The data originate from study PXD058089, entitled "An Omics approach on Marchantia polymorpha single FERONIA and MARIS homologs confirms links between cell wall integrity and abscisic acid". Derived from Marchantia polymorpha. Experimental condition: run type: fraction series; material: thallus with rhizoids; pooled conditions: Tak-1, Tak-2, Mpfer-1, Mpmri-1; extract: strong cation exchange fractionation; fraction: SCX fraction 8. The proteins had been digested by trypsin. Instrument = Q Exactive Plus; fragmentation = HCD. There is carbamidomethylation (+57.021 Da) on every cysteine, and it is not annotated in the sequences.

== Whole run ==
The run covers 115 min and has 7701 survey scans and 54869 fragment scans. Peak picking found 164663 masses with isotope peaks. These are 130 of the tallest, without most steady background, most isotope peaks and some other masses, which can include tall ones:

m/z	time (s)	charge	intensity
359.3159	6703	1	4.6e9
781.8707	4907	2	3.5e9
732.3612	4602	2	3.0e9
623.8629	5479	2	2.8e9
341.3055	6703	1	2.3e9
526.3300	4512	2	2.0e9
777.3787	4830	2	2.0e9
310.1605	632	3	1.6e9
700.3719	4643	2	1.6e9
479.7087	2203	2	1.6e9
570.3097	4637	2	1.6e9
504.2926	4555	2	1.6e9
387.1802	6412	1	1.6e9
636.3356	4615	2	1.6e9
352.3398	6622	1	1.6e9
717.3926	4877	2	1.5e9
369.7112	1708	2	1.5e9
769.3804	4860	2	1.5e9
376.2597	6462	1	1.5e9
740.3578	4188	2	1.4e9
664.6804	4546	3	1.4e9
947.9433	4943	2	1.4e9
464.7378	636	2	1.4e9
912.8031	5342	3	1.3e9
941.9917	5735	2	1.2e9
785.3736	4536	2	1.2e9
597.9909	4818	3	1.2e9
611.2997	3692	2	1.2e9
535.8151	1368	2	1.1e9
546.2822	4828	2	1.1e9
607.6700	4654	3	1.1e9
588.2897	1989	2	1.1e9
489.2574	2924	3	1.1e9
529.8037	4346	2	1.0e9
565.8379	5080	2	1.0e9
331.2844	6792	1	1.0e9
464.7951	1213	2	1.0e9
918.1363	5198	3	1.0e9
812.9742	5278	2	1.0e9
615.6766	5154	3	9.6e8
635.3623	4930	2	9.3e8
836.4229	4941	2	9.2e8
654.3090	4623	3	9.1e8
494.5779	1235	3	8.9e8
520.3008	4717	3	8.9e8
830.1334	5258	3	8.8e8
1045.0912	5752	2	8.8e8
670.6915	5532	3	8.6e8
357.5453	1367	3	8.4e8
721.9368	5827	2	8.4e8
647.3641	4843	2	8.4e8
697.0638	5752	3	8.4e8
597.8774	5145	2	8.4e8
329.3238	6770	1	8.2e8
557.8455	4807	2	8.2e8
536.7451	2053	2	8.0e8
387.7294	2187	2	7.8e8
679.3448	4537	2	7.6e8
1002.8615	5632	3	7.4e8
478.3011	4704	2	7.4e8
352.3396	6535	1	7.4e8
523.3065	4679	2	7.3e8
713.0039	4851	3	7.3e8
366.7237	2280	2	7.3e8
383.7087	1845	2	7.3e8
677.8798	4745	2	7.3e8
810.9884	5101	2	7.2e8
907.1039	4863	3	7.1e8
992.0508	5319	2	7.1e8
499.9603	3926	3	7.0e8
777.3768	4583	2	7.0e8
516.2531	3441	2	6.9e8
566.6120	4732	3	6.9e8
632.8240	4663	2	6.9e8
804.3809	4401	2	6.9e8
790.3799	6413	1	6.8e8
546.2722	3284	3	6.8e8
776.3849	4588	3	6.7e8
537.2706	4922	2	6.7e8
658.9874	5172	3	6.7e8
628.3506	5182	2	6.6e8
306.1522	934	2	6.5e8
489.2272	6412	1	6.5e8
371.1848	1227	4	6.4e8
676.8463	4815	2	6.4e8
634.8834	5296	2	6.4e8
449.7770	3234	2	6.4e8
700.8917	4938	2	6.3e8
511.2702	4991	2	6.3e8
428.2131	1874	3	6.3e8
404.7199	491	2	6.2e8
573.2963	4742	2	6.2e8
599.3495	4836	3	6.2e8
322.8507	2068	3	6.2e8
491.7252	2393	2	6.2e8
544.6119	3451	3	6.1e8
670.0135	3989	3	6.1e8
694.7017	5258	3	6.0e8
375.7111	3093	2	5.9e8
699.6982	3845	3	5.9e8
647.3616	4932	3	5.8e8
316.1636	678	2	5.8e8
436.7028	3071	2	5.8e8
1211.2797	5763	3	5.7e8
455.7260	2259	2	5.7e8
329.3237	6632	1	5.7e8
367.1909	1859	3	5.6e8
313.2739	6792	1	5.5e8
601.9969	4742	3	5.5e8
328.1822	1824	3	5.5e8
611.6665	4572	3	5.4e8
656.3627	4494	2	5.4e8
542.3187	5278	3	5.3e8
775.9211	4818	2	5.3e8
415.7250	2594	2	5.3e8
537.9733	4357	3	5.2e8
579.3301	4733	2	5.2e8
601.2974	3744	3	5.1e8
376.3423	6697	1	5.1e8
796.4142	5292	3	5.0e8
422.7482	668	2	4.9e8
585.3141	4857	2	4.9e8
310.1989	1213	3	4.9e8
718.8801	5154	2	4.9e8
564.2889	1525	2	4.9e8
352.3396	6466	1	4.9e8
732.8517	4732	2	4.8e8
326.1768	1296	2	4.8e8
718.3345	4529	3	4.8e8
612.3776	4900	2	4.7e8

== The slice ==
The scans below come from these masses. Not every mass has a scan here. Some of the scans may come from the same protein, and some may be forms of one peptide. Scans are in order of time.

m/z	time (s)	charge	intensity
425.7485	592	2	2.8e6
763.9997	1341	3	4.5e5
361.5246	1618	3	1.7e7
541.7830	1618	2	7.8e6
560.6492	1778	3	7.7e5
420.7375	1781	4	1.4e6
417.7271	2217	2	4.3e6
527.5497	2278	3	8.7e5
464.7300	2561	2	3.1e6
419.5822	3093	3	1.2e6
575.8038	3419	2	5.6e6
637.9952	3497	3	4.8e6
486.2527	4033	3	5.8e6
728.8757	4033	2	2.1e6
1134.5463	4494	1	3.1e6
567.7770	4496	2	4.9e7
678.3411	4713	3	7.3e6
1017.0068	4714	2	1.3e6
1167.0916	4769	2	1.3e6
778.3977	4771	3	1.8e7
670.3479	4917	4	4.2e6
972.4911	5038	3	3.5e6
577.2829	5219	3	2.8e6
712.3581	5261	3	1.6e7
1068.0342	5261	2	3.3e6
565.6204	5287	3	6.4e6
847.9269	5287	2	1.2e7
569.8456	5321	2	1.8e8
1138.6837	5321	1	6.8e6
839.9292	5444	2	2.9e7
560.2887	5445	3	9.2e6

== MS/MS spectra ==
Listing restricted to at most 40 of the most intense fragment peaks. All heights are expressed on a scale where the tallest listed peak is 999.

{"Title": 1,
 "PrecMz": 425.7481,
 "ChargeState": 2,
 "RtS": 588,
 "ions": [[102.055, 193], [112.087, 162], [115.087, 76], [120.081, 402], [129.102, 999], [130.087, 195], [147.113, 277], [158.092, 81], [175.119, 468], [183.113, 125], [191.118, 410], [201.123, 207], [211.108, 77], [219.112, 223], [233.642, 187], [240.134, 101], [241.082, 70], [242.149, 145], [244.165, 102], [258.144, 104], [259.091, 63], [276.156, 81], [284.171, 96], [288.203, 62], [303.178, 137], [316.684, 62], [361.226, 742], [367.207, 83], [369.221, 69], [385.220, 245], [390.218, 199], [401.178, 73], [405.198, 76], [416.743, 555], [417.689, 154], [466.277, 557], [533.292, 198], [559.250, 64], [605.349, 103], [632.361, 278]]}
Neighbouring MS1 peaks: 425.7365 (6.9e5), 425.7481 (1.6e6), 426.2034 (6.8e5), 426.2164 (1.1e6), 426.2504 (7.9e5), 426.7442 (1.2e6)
Explained peaks:
175.119 y1
369.221 y3
466.277 y4
233.642 y4²⁺
361.226 y6²⁺
385.220 b3
158.092 y1-NH3
605.349 y5-NH3
303.178 y5-NH3²⁺
211.108 b2-H2O
367.207 b3-H2O
102.055 a1
201.123 a2
416.743 p-H2O²⁺
112.087 immonium R-NH3
Assignment: EVRPPPR (very likely)
Protein: Uncharacterized protein (AXG93_4193s1450, A0A176W3Z4)

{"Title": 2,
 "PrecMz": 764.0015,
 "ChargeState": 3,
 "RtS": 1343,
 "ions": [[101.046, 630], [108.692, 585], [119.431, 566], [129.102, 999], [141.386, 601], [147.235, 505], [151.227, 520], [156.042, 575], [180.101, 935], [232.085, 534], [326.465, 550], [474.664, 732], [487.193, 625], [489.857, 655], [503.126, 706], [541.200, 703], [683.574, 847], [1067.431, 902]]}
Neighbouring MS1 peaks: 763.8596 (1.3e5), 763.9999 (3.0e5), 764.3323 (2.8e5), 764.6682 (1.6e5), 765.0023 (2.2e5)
Explained peaks: none made
Assignment: no peptide assigned

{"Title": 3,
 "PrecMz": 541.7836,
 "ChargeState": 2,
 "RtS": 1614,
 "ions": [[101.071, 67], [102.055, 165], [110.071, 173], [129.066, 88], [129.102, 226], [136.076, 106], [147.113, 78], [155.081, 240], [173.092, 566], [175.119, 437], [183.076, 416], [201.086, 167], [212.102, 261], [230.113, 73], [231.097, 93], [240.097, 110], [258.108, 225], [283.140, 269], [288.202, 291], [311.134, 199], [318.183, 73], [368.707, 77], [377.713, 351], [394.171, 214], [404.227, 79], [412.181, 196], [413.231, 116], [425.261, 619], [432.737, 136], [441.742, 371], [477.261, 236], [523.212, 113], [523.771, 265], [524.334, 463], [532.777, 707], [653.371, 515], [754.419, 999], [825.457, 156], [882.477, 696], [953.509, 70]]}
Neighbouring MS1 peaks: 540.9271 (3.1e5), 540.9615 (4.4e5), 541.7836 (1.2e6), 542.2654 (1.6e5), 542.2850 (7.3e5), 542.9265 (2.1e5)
Explained peaks:
175.119 y1
288.202 y2
425.261 y3
524.334 y4
653.371 y5
754.419 y6
377.713 y6²⁺
825.457 y7
413.231 y7²⁺
882.477 y8
441.742 y8²⁺
953.509 y9
477.261 y9²⁺
201.086 b2
258.108 b3
318.183 y5-H2O²⁺
368.707 y6-H2O²⁺
404.227 y7-H2O²⁺
432.737 y8-H2O²⁺
183.076 b2-H2O
240.097 b3-H2O
311.134 b4-H2O
412.181 b5-H2O
102.055 a1
173.092 a2
230.113 a3
532.777 p-H2O²⁺
101.071 int AG-CO
129.066 int AG
231.097 int TE
110.071 immonium H
Assignment: EAGATEVHLR (near certain)
Protein: amidophosphoribosyltransferase (AXG93_4182s1270, A0A176VE71)

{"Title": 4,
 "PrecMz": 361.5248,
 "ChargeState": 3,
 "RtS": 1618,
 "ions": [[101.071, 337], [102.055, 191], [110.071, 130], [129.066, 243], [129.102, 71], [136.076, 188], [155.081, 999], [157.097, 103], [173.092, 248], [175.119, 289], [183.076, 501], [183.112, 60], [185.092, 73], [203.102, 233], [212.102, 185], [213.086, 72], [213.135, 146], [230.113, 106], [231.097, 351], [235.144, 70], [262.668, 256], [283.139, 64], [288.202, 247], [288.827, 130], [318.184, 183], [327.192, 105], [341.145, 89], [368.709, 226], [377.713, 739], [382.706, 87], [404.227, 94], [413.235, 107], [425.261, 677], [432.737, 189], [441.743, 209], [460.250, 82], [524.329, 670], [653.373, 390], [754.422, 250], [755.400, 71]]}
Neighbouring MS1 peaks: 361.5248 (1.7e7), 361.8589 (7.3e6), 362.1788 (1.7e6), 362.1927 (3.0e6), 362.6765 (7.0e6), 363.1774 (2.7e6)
Same neutral mass as scan 3, in a different charge state and at about the same time. Recurring here: that scan's y2, y3, y4, y5, y6, y6²⁺, y7²⁺ and y8²⁺.
Explained peaks:
175.119 y1
288.202 y2
425.261 y3
213.135 y3²⁺
524.329 y4
262.668 y4²⁺
653.373 y5
327.192 y5²⁺
754.422 y6
377.713 y6²⁺
413.235 y7²⁺
441.743 y8²⁺
318.184 y5-H2O²⁺
368.709 y6-H2O²⁺
404.227 y7-H2O²⁺
432.737 y8-H2O²⁺
183.076 b2-H2O
102.055 a1
173.092 a2
230.113 a3
101.071 int AG-CO
129.066 int AG
203.102 int TE-CO
213.086 int TE-H2O
231.097 int TE
110.071 immonium H
Assignment: EAGATEVHLR (near certain)
Protein: amidophosphoribosyltransferase (AXG93_4182s1270, A0A176VE71)

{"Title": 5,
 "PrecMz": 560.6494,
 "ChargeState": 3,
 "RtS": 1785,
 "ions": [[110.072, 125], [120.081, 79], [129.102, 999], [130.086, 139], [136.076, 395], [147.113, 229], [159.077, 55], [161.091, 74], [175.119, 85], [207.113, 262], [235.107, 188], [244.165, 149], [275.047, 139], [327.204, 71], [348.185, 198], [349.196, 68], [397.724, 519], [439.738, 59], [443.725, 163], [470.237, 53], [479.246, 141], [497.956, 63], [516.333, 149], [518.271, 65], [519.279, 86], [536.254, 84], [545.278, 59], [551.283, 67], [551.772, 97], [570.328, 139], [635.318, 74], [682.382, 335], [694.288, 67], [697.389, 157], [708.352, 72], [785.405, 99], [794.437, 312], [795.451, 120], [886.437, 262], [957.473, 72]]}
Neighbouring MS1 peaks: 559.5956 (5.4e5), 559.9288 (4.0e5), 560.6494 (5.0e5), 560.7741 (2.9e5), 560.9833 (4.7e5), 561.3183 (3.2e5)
Explained peaks:
147.113 y1
244.165 y2
697.389 y6
349.196 y6²⁺
794.437 y7
397.724 y7²⁺
682.382 y13²⁺
497.956 y14³⁺
129.102 y1-H2O
130.086 y1-NH3
161.091 a2
327.204 int TKP
551.283 int PPVEQ
570.328 int PGLSSK
Assignment: STKPGLSSKPPVEQPK (very likely)
Protein: FYVE-type domain-containing protein (Mp_1g24610, A0AAF6ATW1)

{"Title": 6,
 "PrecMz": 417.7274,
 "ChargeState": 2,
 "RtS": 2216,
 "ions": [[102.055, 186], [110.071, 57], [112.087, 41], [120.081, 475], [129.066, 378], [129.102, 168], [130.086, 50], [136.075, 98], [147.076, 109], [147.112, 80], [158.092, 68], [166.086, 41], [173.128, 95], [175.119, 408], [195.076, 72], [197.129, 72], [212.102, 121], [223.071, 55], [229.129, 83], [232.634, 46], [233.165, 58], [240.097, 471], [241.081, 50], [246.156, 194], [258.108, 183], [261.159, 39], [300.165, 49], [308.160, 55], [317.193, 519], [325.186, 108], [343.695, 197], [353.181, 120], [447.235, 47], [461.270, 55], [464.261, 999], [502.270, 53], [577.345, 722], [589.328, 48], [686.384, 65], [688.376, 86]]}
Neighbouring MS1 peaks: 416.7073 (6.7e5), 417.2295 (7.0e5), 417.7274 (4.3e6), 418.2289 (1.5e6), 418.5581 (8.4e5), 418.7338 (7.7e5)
Explained peaks:
175.119 y1
246.156 y2
317.193 y3
464.261 y4
232.634 y4²⁺
577.345 y5
258.108 b2
158.092 y1-NH3
229.129 y2-NH3
300.165 y3-NH3
447.235 y4-NH3
688.376 y6-NH3
240.097 b2-H2O
241.081 b2-NH3
353.181 b3-H2O
102.055 a1
233.165 int IF-CO
261.159 int IF
112.087 immonium R-NH3
120.081 immonium F
Assignment: EQIFAAR (near certain)
Protein: Mg-protoporphyrin IX chelatase (AXG93_698s1030, A0A176VEP4)

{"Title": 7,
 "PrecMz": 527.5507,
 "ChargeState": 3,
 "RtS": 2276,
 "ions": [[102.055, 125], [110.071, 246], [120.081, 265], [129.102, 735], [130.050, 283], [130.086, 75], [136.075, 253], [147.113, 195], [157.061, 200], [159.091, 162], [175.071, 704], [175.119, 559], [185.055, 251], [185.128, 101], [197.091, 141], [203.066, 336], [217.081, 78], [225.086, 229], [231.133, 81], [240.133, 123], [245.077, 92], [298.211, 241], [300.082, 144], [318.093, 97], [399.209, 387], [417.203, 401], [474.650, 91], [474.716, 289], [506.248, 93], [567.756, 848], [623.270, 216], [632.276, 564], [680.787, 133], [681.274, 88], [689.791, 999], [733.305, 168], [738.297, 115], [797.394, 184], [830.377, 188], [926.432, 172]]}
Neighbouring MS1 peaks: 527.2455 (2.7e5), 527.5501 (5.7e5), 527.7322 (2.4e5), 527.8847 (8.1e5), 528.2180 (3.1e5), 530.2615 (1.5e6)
Explained peaks:
175.119 y1
399.209 y3
417.203 y6²⁺
474.716 y7²⁺
567.756 y8²⁺
632.276 y9²⁺
689.791 y10²⁺
733.305 y11²⁺
203.066 b2
318.093 b3
623.270 y9-H2O²⁺
680.787 y10-H2O²⁺
681.274 y10-NH3²⁺
185.055 b2-H2O
300.082 b3-H2O
175.071 a2
217.081 int DE-CO
245.077 int DE
102.055 immonium E
110.071 immonium H
136.075 immonium Y
159.091 immonium W
Assignment: DSDEWDRYDSHR (near certain)
Protein: non-specific serine/threonine protein kinase (Mp_3g18020, A0AAF6B223)

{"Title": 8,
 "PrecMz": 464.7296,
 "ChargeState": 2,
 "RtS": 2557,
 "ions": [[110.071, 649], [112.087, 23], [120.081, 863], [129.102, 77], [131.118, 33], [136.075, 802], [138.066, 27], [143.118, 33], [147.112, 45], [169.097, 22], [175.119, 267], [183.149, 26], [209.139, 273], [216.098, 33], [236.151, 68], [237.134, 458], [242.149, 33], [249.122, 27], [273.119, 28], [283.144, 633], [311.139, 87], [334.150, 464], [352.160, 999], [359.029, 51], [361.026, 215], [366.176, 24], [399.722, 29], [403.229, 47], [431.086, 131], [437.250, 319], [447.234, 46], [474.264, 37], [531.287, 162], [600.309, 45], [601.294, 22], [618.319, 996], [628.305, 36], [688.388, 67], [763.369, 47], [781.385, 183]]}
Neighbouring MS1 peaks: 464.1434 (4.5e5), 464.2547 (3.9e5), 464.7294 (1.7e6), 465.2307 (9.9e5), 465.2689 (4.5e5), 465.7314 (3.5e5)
Explained peaks:
175.119 y1
403.229 y3
474.264 y4
531.287 y5
618.319 y6
781.385 y7
311.139 b2
273.119 y2-NH3
600.309 y6-H2O
601.294 y6-NH3
763.369 y7-H2O
283.144 a2
216.098 int SGA
242.149 int GAL
112.087 immonium R-NH3
120.081 immonium F
136.075 immonium Y
Assignment: FYSGALDR (near certain)
Protein: Glutamine amidotransferase domain-containing protein (AXG93_1217s1570, A0A176VUY2)

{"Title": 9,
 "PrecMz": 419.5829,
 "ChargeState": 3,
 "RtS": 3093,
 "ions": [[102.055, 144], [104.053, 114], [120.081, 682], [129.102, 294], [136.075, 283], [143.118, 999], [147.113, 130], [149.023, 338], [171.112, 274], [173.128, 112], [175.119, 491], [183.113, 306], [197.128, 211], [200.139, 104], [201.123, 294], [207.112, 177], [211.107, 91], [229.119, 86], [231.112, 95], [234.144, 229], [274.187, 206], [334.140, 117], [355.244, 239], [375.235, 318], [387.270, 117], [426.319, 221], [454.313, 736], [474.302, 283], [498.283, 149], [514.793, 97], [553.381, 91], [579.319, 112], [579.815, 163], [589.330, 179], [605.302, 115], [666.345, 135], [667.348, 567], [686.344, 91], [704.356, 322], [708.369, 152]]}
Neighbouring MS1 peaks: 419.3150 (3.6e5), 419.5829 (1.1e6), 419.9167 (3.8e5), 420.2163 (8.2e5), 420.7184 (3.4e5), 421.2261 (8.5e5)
Explained peaks:
175.119 y1
274.187 y2
387.270 y3
474.302 y4
589.330 y5
704.356 y6
355.244 b3
454.313 b4
553.381 b5
686.344 y6-H2O
120.081 b2-NH3²⁺
426.319 a4
Assignment: RVVVVDDSIVR (near certain)
Protein: amidophosphoribosyltransferase (AXG93_4182s1270, A0A176VE71)

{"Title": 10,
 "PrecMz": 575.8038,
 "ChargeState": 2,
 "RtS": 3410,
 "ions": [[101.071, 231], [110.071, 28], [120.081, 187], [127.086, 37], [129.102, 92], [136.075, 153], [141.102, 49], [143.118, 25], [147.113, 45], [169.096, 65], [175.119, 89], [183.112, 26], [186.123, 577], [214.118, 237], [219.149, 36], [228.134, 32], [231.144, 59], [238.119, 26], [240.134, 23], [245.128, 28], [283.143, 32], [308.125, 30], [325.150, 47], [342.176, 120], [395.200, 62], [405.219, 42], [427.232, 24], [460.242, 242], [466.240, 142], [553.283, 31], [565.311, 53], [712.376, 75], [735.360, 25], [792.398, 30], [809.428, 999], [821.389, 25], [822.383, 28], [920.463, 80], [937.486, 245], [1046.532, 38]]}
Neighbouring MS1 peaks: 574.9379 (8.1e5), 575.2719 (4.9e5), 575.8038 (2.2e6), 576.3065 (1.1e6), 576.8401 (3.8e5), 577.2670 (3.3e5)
Explained peaks:
175.119 y1
395.200 y3
466.240 y4
565.311 y5
712.376 y6
809.428 y7
405.219 y7²⁺
937.486 y8
214.118 b2
342.176 b3
792.398 y7-NH3
920.463 y8-NH3
325.150 b3-NH3
186.123 a2
228.134 int VQ
245.128 int PF
101.071 immonium Q
120.081 immonium F
136.075 immonium Y
Assignment: NVQPFVAGYR (near certain)
Protein: amidophosphoribosyltransferase (AXG93_4182s1270, A0A176VE71)

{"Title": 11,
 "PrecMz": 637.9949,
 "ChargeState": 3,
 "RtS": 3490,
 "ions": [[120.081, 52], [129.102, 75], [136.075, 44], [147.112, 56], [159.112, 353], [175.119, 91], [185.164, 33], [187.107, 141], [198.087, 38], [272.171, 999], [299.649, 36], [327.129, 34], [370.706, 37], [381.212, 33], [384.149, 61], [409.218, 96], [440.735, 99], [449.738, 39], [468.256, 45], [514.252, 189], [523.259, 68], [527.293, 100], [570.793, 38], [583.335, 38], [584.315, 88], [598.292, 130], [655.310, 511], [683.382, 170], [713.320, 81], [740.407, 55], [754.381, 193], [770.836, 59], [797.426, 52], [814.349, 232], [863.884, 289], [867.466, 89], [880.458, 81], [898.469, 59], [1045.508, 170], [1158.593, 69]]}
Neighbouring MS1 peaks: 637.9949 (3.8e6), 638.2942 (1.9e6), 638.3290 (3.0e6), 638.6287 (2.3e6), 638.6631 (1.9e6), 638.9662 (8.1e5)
Explained peaks:
175.119 y1
272.171 y2
598.292 y5
299.649 y5²⁺
655.310 y6
754.381 y7
867.466 y8
527.293 b5
584.315 b6
683.382 b7
740.407 b8
370.706 b8²⁺
797.426 b9
898.469 b10
449.738 b10²⁺
1045.508 b11
523.259 b11²⁺
1158.593 b12
880.458 b10-H2O
440.735 b10-H2O²⁺
514.252 b11-H2O²⁺
570.793 b12-H2O²⁺
327.129 int PND
384.149 int GPND
Assignment: RDVGVGVGGTM(ox)LVGPNDPR (near certain)
Protein: Uncharacterized protein (AXG93_4193s1450, A0A176W3Z4)

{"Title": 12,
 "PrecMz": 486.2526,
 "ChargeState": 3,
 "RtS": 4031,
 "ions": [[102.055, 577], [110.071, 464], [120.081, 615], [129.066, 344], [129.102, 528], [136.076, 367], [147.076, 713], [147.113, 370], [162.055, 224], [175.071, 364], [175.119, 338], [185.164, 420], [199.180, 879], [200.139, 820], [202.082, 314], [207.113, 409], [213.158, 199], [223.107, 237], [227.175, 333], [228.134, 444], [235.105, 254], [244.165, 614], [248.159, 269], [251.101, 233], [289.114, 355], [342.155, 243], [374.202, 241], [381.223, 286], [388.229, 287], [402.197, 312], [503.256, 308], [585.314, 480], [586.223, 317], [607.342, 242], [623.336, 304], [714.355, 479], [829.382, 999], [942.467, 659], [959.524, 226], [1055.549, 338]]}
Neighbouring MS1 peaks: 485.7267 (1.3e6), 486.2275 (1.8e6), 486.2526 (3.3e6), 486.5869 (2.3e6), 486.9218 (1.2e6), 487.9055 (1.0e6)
Explained peaks:
147.113 y1
244.165 y2
381.223 y3
585.314 y5
714.355 y6
829.382 y7
942.467 y8
1055.549 y9
175.071 b2
289.114 b3
402.197 b4
129.102 y1-H2O
147.076 a2
374.202 a4
199.180 int IL-CO
200.139 int NI-CO
202.082 int SN
227.175 int IL
228.134 int NI
342.155 int GFH
102.055 immonium E
110.071 immonium H
120.081 immonium F
Assignment: SSNILLDEGFHPK (near certain)
Protein: non-specific serine/threonine protein kinase (Mp_3g18020, A0AAF6B223)

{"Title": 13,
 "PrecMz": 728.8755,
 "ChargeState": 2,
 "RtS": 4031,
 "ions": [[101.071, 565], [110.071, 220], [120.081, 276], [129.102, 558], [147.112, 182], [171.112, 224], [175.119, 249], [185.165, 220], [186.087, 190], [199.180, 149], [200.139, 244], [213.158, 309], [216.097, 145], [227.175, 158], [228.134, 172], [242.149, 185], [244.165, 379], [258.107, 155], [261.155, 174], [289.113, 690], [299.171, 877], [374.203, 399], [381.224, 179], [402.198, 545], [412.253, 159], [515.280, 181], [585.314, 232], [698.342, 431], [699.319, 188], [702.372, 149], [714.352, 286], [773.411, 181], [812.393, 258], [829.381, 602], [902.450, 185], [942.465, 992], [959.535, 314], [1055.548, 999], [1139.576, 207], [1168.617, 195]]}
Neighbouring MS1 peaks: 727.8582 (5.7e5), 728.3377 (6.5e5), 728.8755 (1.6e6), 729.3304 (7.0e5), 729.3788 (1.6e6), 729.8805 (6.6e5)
The same neutral mass as scan 12, in a different charge state and at about the same time. Recurring here: that scan's y1, y2, y3, y5, y6, y7, y8 and y9.
Explained peaks:
147.112 y1
244.165 y2
381.224 y3
585.314 y5
714.352 y6
829.381 y7
942.465 y8
1055.548 y9
289.113 b3
402.198 b4
515.280 b5
129.102 y1-H2O
374.203 a4
199.180 int IL-CO
200.139 int NI-CO
227.175 int IL
228.134 int NI
110.071 immonium H
120.081 immonium F
Assignment: SSNILLDEGFHPK (near certain)
Protein: non-specific serine/threonine protein kinase (Mp_3g18020, A0AAF6B223)

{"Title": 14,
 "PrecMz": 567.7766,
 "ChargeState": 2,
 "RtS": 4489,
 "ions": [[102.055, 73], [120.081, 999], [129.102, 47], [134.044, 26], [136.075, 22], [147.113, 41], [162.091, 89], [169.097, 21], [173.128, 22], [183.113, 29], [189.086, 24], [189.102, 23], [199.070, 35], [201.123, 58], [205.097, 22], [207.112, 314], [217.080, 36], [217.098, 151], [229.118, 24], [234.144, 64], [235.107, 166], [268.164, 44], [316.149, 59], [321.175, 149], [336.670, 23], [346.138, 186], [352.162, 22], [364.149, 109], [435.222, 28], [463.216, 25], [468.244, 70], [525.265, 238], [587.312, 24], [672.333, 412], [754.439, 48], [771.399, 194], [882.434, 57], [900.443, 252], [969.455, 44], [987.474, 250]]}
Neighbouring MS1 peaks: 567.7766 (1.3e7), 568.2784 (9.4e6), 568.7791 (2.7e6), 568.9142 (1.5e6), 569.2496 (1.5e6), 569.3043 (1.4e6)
Explained peaks:
147.113 y1
234.144 y2
321.175 y3
468.244 y4
525.265 y5
672.333 y6
336.670 y6²⁺
771.399 y7
900.443 y8
987.474 y9
235.107 b2
364.149 b3
463.216 b4
129.102 y1-H2O
882.434 y8-H2O
969.455 y9-H2O
217.098 b2-H2O
346.138 b3-H2O
207.112 a2
435.222 a4
189.086 int SE-CO
199.070 int SE-H2O
201.123 int EV-CO
205.097 int FG
217.080 int SE
229.118 int EV
316.149 int SEV
352.162 int FGF
102.055 immonium E
120.081 immonium F
Assignment: FSEVFGFSSK (near certain)
Protein: Mg-protoporphyrin IX chelatase (AXG93_698s1030, A0A176VEP4)

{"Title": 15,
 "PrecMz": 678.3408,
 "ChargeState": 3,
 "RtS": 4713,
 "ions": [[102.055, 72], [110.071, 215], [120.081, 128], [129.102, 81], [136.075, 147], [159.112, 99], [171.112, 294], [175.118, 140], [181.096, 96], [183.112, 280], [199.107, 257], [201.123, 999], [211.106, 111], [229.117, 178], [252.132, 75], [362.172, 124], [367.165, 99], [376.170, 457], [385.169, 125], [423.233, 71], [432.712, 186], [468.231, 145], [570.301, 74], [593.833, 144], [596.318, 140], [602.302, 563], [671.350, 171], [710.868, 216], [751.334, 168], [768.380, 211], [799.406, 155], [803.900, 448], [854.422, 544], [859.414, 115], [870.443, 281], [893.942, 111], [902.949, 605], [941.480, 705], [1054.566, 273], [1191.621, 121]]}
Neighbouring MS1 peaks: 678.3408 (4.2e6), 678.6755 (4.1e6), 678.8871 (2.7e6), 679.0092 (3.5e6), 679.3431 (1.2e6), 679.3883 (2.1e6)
Explained peaks:
175.118 y1
423.233 y3
570.301 y4
671.350 y5
799.406 y6
870.443 y7
941.480 y8
1054.566 y9
1191.621 y10
596.318 y10²⁺
710.868 y13²⁺
768.380 y14²⁺
803.900 y15²⁺
854.422 y16²⁺
902.949 y17²⁺
602.302 y17³⁺
229.117 b2
893.942 y17-H2O²⁺
211.106 b2-H2O
102.055 a1
201.123 a2
171.112 int PT-CO
181.096 int PT-H2O
199.107 int PT
385.169 int PTAD
110.071 immonium H
120.081 immonium F
Assignment: EVPTADGATHIAAQTFTFR (near certain)
Protein: non-specific serine/threonine protein kinase (Mp_3g18020, A0AAF6B223)

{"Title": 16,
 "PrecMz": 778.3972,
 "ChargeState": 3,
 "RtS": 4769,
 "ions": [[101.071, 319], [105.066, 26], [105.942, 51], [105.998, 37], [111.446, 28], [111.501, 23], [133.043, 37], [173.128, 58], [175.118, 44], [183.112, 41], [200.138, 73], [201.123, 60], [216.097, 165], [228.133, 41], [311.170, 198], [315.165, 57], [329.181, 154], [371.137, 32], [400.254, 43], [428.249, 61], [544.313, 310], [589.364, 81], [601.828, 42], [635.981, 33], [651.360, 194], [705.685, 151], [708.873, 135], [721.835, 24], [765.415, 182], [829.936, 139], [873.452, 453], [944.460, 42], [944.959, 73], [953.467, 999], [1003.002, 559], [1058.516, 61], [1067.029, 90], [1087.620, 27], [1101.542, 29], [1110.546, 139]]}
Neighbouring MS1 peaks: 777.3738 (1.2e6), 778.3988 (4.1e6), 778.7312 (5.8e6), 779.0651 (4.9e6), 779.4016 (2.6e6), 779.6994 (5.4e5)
Explained peaks:
175.118 y1
589.364 y5
1087.620 y10
544.313 y10²⁺
601.828 y11²⁺
651.360 y12²⁺
708.873 y13²⁺
765.415 y14²⁺
829.936 y15²⁺
873.452 y16²⁺
953.467 y17²⁺
1003.002 y18²⁺
1067.029 y19²⁺
1110.546 y20²⁺
201.123 b2
329.181 b3
428.249 b4
944.460 y17-H2O²⁺
944.959 y17-NH3²⁺
1058.516 y19-NH3²⁺
1101.542 y20-H2O²⁺
183.112 b2-H2O
311.170 b3-H2O
173.128 a2
400.254 a4
200.138 int QV-CO
216.097 int SQ
228.133 int QV
315.165 int SQV
101.071 immonium Q
133.043 immonium C(cam)
Assignment: ISQVCSELDVDGLRGDIVTTR (near certain)
Protein: Mg-protoporphyrin IX chelatase (AXG93_698s1030, A0A176VEP4)

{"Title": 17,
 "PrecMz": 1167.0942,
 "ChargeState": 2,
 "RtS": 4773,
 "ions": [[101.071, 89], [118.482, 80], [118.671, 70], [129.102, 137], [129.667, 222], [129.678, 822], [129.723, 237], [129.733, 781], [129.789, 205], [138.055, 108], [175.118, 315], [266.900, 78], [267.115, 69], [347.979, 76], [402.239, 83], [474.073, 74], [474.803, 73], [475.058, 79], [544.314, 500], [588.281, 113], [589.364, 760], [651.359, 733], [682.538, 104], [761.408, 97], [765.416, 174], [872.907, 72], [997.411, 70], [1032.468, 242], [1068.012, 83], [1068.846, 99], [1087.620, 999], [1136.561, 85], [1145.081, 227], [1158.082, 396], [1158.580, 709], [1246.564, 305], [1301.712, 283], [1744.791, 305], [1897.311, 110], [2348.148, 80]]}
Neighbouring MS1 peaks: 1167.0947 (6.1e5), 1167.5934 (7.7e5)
Same neutral mass as scan 16, at another charge and at about the same time. Recurring here: that scan's y1, y5, y10, y10²⁺, y12²⁺ and y14²⁺.
Explained peaks:
175.118 y1
589.364 y5
761.408 y7
1087.620 y10
544.314 y10²⁺
1301.712 y12
651.359 y12²⁺
765.416 y14²⁺
588.281 b5
1032.468 b9
1246.564 b11
1744.791 b16
872.907 b16²⁺
1158.082 p-H2O²⁺
1158.580 p-NH3²⁺
101.071 immonium Q
Assignment: ISQVCSELDVDGLRGDIVTTR (very likely)
Protein: Mg-protoporphyrin IX chelatase (AXG93_698s1030, A0A176VEP4)

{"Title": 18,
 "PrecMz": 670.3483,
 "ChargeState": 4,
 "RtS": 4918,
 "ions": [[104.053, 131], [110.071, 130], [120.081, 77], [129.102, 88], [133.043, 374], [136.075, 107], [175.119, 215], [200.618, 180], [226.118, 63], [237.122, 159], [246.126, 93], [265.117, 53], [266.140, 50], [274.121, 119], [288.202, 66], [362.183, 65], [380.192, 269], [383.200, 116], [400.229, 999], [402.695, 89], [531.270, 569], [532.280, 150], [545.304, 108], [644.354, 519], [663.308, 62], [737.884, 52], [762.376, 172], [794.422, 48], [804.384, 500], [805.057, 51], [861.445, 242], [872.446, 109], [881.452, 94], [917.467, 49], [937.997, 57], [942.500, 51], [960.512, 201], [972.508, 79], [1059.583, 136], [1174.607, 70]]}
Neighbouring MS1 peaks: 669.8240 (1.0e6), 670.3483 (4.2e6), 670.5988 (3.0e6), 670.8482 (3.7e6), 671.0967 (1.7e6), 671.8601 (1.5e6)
Explained peaks:
175.119 y1
400.229 y3
200.618 y3²⁺
531.270 y4
266.140 y4²⁺
644.354 y5
804.384 y6
402.695 y6²⁺
917.467 y7
380.192 b3
663.308 b6
762.376 b7
861.445 b8
960.512 b9
1059.583 b10
1174.607 b11
737.884 b14²⁺
794.422 b15²⁺
881.452 b17²⁺
937.997 b18²⁺
383.200 y3-NH3
362.183 b3-H2O
942.500 b9-H2O
872.446 b17-H2O²⁺
226.118 int PQ
246.126 int LC-CO
274.121 int LC
104.053 immonium M
110.071 immonium H
133.043 immonium C(cam)
Assignment: EIHPGEVVVVDKDGISSLCLMPQR (near certain)
Protein: amidophosphoribosyltransferase (AXG93_4182s1270, A0A176VE71)

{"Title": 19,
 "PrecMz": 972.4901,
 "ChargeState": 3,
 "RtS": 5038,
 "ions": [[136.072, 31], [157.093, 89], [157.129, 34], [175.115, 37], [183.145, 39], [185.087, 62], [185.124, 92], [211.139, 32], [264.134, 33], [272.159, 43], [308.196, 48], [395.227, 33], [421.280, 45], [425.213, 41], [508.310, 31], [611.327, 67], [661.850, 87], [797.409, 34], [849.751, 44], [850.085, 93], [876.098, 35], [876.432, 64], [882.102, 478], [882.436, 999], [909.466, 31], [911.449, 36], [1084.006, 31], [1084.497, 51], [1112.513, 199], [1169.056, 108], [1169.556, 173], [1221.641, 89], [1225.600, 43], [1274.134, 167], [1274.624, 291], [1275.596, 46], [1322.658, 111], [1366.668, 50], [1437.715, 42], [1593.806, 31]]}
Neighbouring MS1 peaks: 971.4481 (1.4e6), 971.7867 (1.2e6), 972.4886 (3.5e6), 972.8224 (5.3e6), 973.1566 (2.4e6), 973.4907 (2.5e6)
Explained peaks:
425.213 y3
909.466 y7
1221.641 y10
611.327 y10²⁺
661.850 y11²⁺
1437.715 y12
1593.806 y14
797.409 y14²⁺
1084.006 y18²⁺
1112.513 y19²⁺
1169.056 y20²⁺
1225.600 y21²⁺
1274.134 y22²⁺
882.102 y23³⁺
272.159 b3
1322.658 b12
308.196 int PPI
395.227 int SPPI
421.280 int PPIL
882.436 y23³⁺ 13C
1169.556 y20²⁺ 13C
1274.624 y22²⁺ 13C
Assignment: IASPPILGSCYYGVDTPSKEELISYR (very likely)
Protein: amidophosphoribosyltransferase (AXG93_4182s1270, A0A176VE71)

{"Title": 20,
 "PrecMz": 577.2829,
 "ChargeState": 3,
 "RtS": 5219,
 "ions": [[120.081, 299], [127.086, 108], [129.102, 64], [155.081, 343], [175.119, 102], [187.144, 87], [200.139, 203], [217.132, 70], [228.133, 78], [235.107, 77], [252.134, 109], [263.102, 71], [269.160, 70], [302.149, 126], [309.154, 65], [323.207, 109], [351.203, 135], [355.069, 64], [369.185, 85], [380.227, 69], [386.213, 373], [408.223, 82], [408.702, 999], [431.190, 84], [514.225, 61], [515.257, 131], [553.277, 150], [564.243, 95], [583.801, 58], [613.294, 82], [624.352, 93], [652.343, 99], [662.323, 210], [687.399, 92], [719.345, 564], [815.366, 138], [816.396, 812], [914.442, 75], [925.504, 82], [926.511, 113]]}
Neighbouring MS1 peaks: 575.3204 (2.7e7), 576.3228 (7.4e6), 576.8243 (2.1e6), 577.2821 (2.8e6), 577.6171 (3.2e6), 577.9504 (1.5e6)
Explained peaks:
175.119 y1
386.213 y3
515.257 y4
662.323 y5
719.345 y6
816.396 y7
408.702 y7²⁺
583.801 y11²⁺
263.102 b2
564.243 b5
815.366 b8
914.442 b9
369.185 y3-NH3
235.107 a2
127.086 int GP-CO
155.081 int GP
252.134 int GPP
302.149 int PFG
309.154 int GPPG
351.203 int PPGV
408.223 int PGVPG
431.190 int PGFE
553.277 int PFGPPG
120.081 immonium F
Assignment: FDPFGPPGVPGFEPNR (near certain)
Protein: Uncharacterized protein (AXG93_4193s1450, A0A176W3Z4)

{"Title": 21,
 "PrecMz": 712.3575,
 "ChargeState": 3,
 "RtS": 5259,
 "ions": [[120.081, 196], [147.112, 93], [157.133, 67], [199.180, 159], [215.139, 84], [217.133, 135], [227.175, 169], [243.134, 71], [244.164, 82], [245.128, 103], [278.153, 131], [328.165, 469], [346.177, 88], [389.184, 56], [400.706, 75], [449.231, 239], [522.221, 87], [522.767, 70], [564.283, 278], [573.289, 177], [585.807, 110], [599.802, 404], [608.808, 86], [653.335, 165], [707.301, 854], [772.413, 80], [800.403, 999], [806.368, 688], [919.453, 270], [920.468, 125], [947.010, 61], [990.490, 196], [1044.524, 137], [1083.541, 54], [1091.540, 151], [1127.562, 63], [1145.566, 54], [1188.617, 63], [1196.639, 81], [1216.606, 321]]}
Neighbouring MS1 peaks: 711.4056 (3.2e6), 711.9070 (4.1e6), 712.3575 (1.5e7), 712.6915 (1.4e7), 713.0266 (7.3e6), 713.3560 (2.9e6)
Explained peaks:
147.112 y1
278.153 y2
522.221 y4
707.301 y6
806.368 y7
919.453 y8
990.490 y9
1091.540 y10
653.335 b6
800.403 b7
400.706 b7²⁺
449.231 b8²⁺
1044.524 b9
522.767 b9²⁺
1145.566 b10
573.289 b10²⁺
1216.606 b11
608.808 b11²⁺
389.184 y3-H2O
1127.562 b10-H2O
564.283 b10-H2O²⁺
599.802 b11-H2O²⁺
772.413 a7
1188.617 a11
217.133 int FP-CO
245.128 int FP
328.165 int PFT-H2O
346.177 int PFT
120.081 immonium F
Assignment: DNARPVFPFTAIVGQDEMK (near certain)
Protein: Mg-protoporphyrin IX chelatase (AXG93_698s1030, A0A176VEP4)

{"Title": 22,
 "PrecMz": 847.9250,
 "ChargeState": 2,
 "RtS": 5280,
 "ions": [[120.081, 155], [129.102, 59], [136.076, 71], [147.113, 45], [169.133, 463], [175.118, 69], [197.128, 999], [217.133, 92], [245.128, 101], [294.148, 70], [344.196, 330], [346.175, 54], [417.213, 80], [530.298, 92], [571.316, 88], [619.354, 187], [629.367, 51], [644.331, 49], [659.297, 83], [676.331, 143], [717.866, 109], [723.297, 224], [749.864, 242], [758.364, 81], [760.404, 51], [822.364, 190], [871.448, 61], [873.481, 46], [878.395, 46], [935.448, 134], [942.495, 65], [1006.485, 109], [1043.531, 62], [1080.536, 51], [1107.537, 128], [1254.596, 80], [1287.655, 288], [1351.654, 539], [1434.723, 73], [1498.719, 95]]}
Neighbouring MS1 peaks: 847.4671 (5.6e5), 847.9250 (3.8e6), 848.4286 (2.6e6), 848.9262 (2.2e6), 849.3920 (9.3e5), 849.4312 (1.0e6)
Explained peaks:
147.113 y1
294.148 y2
723.297 y6
822.364 y7
935.448 y8
1006.485 y9
1107.537 y10
1254.596 y11
1351.654 y12
676.331 y12²⁺
1498.719 y13
749.864 y13²⁺
197.128 b2
344.196 b3
760.404 b7
873.481 b8
129.102 y1-H2O
659.297 y6-CH4SO
758.364 y7-CH4SO
871.448 y8-CH4SO
1043.531 y10-CH4SO
1287.655 y12-CH4SO
644.331 y12-CH4SO²⁺
1434.723 y13-CH4SO
717.866 y13-CH4SO²⁺
169.133 a2
217.133 int FP-CO
245.128 int FP
346.175 int PFT
417.213 int PFTA
530.298 int PFTAI
629.367 int PFTAIV
120.081 immonium F
Assignment: PVFPFTAIVGQDEM(ox)K (near certain)
Protein: Mg-protoporphyrin IX chelatase (AXG93_698s1030, A0A176VEP4)

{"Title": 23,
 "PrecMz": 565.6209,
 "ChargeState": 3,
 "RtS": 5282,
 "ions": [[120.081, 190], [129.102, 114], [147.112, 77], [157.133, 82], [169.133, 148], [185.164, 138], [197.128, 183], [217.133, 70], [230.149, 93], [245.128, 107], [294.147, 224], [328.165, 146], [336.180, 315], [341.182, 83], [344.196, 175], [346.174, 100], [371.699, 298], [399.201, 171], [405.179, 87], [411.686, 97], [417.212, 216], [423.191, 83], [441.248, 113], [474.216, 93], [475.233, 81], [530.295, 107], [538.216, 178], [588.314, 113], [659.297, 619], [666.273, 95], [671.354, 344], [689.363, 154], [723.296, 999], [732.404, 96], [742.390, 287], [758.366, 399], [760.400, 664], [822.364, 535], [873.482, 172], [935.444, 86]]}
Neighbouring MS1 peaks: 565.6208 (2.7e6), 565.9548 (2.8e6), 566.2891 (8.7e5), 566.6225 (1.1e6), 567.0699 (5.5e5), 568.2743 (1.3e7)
Same neutral mass as scan 22, in a different charge state and at about the same time. Recurring here: that scan's b3, b7, b8, y1, y2, y6, y7 and y8.
Explained peaks:
147.112 y1
294.147 y2
423.191 y3
538.216 y4
666.273 y5
723.296 y6
822.364 y7
411.686 y7²⁺
935.444 y8
197.128 b2
344.196 b3
441.248 b4
588.314 b5
689.363 b6
760.400 b7
873.482 b8
129.102 y1-H2O
230.149 y2-CH4SO
405.179 y3-H2O
474.216 y4-CH4SO
659.297 y6-CH4SO
758.366 y7-CH4SO
671.354 b6-H2O
742.390 b7-H2O
169.133 a2
732.404 a7
217.133 int FP-CO
245.128 int FP
328.165 int PFT-H2O
346.174 int PFT
417.212 int PFTA
530.295 int PFTAI
120.081 immonium F
Assignment: PVFPFTAIVGQDEM(ox)K (near certain)
Protein: Mg-protoporphyrin IX chelatase (AXG93_698s1030, A0A176VEP4)

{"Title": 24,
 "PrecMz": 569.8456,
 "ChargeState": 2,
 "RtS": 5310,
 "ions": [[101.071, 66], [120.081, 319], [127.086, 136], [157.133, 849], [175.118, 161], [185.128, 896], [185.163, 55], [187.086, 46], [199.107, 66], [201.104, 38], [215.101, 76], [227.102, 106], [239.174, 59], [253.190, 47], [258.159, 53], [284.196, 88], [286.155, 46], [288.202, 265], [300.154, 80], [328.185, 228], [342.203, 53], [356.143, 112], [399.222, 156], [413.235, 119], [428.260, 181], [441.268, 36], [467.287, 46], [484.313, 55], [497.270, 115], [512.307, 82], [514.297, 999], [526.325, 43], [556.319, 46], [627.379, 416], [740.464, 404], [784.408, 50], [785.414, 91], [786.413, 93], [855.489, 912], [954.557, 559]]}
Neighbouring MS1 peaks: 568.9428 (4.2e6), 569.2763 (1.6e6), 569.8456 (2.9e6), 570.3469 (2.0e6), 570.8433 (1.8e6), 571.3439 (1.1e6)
Explained peaks:
175.118 y1
288.202 y2
514.297 y4
627.379 y5
740.464 y6
855.489 y7
954.557 y8
185.128 b2
284.196 b3
399.222 b4
512.307 b5
497.270 y4-NH3
157.133 a2
484.313 a5
199.107 int PE-CO
215.101 int VD
227.102 int PE
328.185 int LVD
342.203 int DLL
441.268 int LVDL
Assignment: ALVDLLPEIR (near certain)
Protein: Mg-protoporphyrin IX chelatase (AXG93_698s1030, A0A176VEP4)

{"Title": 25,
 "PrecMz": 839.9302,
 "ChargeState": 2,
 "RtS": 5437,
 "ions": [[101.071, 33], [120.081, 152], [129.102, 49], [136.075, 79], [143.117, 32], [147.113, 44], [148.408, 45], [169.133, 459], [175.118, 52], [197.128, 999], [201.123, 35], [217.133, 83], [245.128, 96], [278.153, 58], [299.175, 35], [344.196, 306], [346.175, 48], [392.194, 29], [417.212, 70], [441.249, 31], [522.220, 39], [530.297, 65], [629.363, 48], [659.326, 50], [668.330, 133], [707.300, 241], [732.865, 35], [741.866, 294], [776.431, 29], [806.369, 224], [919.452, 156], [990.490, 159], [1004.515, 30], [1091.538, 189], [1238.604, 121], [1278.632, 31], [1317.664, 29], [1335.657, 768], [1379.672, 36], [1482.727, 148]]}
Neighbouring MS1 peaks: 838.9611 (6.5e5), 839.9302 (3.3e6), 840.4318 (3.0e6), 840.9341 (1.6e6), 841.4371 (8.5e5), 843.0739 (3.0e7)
Against scan 22, the neutral mass is about 15.99 Da lighter. Recurring here: that scan's b2, b3 and y1. Shifted by that mass: that scan's y2 to 278.153, y6 to 707.300, y7 to 806.369, y8 to 919.452, y9 to 990.490.
Explained peaks:
147.113 y1
278.153 y2
522.220 y4
707.300 y6
806.369 y7
919.452 y8
990.490 y9
1091.538 y10
1238.604 y11
1335.657 y12
668.330 y12²⁺
1482.727 y13
741.866 y13²⁺
197.128 b2
344.196 b3
441.249 b4
129.102 y1-H2O
659.326 y12-H2O²⁺
732.865 y13-H2O²⁺
169.133 a2
217.133 int FP-CO
245.128 int FP
346.175 int PFT
392.194 int FPF
417.212 int PFTA
530.297 int PFTAI
629.363 int PFTAIV
101.071 immonium Q
120.081 immonium F
Assignment: PVFPFTAIVGQDEMK (near certain)
Protein: Mg-protoporphyrin IX chelatase (AXG93_698s1030, A0A176VEP4)

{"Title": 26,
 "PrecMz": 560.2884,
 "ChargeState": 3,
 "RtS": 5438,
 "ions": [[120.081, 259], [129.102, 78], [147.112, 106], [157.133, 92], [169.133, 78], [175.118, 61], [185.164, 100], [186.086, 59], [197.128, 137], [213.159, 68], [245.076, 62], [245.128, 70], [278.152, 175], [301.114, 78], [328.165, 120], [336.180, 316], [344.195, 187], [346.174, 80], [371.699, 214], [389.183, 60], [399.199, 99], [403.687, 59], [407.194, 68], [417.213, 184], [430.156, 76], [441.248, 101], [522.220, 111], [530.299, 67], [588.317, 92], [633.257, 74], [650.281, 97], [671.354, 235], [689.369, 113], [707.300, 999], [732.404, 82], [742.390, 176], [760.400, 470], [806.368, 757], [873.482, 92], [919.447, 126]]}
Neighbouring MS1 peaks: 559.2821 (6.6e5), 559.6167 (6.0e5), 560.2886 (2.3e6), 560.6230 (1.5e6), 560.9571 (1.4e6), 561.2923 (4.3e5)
The same neutral mass as scan 25, at another charge and at about the same time. The peaks in common include scan 25's b3, b4, y1, y2, y4, y6, y7 and y8.
Explained peaks:
147.112 y1
278.152 y2
407.194 y3
522.220 y4
650.281 y5
707.300 y6
806.368 y7
403.687 y7²⁺
919.447 y8
197.128 b2
344.195 b3
441.248 b4
588.317 b5
689.369 b6
760.400 b7
873.482 b8
129.102 y1-H2O
389.183 y3-H2O
633.257 y5-NH3
671.354 b6-H2O
742.390 b7-H2O
169.133 a2
732.404 a7
185.164 int IV-CO
186.086 int GQ
213.159 int IV
245.076 int DE
245.128 int FP
301.114 int GQD
328.165 int PFT-H2O
346.174 int PFT
417.213 int PFTA
430.156 int GQDE
530.299 int PFTAI
120.081 immonium F
Assignment: PVFPFTAIVGQDEMK (near certain)
Protein: Mg-protoporphyrin IX chelatase (AXG93_698s1030, A0A176VEP4)

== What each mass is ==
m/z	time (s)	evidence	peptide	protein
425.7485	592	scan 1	EVRPPPR	Uncharacterized protein (A0A176W3Z4)
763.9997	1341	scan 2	unknown	-
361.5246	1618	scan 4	EAGATEVHLR	amidophosphoribosyltransferase (A0A176VE71)
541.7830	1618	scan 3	EAGATEVHLR	amidophosphoribosyltransferase (A0A176VE71)
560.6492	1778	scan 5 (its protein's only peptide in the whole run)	STKPGLSSKPPVEQPK	FYVE-type domain-containing protein (A0AAF6ATW1) (rests on one peptide)
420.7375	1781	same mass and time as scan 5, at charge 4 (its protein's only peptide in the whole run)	STKPGLSSKPPVEQPK	FYVE-type domain-containing protein (A0AAF6ATW1) (rests on one peptide)
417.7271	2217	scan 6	EQIFAAR	Mg-protoporphyrin IX chelatase (A0A176VEP4)
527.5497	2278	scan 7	DSDEWDRYDSHR	non-specific serine/threonine protein kinase (A0AAF6B223)
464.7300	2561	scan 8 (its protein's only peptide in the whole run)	FYSGALDR	Glutamine amidotransferase domain-containing protein (A0A176VUY2) (rests on one peptide)
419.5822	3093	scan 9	RVVVVDDSIVR	amidophosphoribosyltransferase (A0A176VE71)
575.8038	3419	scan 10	NVQPFVAGYR	amidophosphoribosyltransferase (A0A176VE71)
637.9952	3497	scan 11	RDVGVGVGGTM(ox)LVGPNDPR	Uncharacterized protein (A0A176W3Z4)
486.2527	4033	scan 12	SSNILLDEGFHPK	non-specific serine/threonine protein kinase (A0AAF6B223)
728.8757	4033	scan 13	SSNILLDEGFHPK	non-specific serine/threonine protein kinase (A0AAF6B223)
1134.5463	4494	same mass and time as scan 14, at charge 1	FSEVFGFSSK	Mg-protoporphyrin IX chelatase (A0A176VEP4)
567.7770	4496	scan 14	FSEVFGFSSK	Mg-protoporphyrin IX chelatase (A0A176VEP4)
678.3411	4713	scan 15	EVPTADGATHIAAQTFTFR	non-specific serine/threonine protein kinase (A0AAF6B223)
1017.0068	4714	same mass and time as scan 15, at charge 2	EVPTADGATHIAAQTFTFR	non-specific serine/threonine protein kinase (A0AAF6B223)
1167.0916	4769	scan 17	ISQVCSELDVDGLRGDIVTTR	Mg-protoporphyrin IX chelatase (A0A176VEP4)
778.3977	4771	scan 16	ISQVCSELDVDGLRGDIVTTR	Mg-protoporphyrin IX chelatase (A0A176VEP4)
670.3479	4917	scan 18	EIHPGEVVVVDKDGISSLCLMPQR	amidophosphoribosyltransferase (A0A176VE71)
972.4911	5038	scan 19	IASPPILGSCYYGVDTPSKEELISYR	amidophosphoribosyltransferase (A0A176VE71)
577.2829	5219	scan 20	FDPFGPPGVPGFEPNR	Uncharacterized protein (A0A176W3Z4)
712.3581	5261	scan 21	DNARPVFPFTAIVGQDEMK	Mg-protoporphyrin IX chelatase (A0A176VEP4)
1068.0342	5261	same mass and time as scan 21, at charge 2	DNARPVFPFTAIVGQDEMK	Mg-protoporphyrin IX chelatase (A0A176VEP4)
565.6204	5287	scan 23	PVFPFTAIVGQDEM(ox)K	Mg-protoporphyrin IX chelatase (A0A176VEP4)
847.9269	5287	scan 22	PVFPFTAIVGQDEM(ox)K	Mg-protoporphyrin IX chelatase (A0A176VEP4)
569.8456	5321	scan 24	ALVDLLPEIR	Mg-protoporphyrin IX chelatase (A0A176VEP4)
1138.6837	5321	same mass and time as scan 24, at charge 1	ALVDLLPEIR	Mg-protoporphyrin IX chelatase (A0A176VEP4)
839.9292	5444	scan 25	PVFPFTAIVGQDEMK	Mg-protoporphyrin IX chelatase (A0A176VEP4)
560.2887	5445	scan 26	PVFPFTAIVGQDEMK	Mg-protoporphyrin IX chelatase (A0A176VEP4)

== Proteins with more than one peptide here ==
- Scans 1, 11 and 20: 3 peptides of Uncharacterized protein (AXG93_4193s1450, A0A176W3Z4). These scans cover residues 180-186, 225-243 and 269-284 of its 306 residues.
- Scans 3, 4, 9, 10, 18 and 19: 5 peptides of amidophosphoribosyltransferase (AXG93_4182s1270, A0A176VE71). These scans cover residues 460-469, 585-608, 717-727 and 740-775 of its 871 residues.
- Scans 6, 14, 16, 17, 21, 22, 23, 24, 25 and 26: 6 peptides of Mg-protoporphyrin IX chelatase (AXG93_698s1030, A0A176VEP4). These scans cover residues 89-107, 138-147, 335-341, 357-377 and 426-435 of its 438 residues.
- Scans 7, 12, 13 and 15: 3 peptides of non-specific serine/threonine protein kinase (Mp_3g18020, A0AAF6B223). These scans cover residues 74-92, 231-243 and 484-495 of its 551 residues.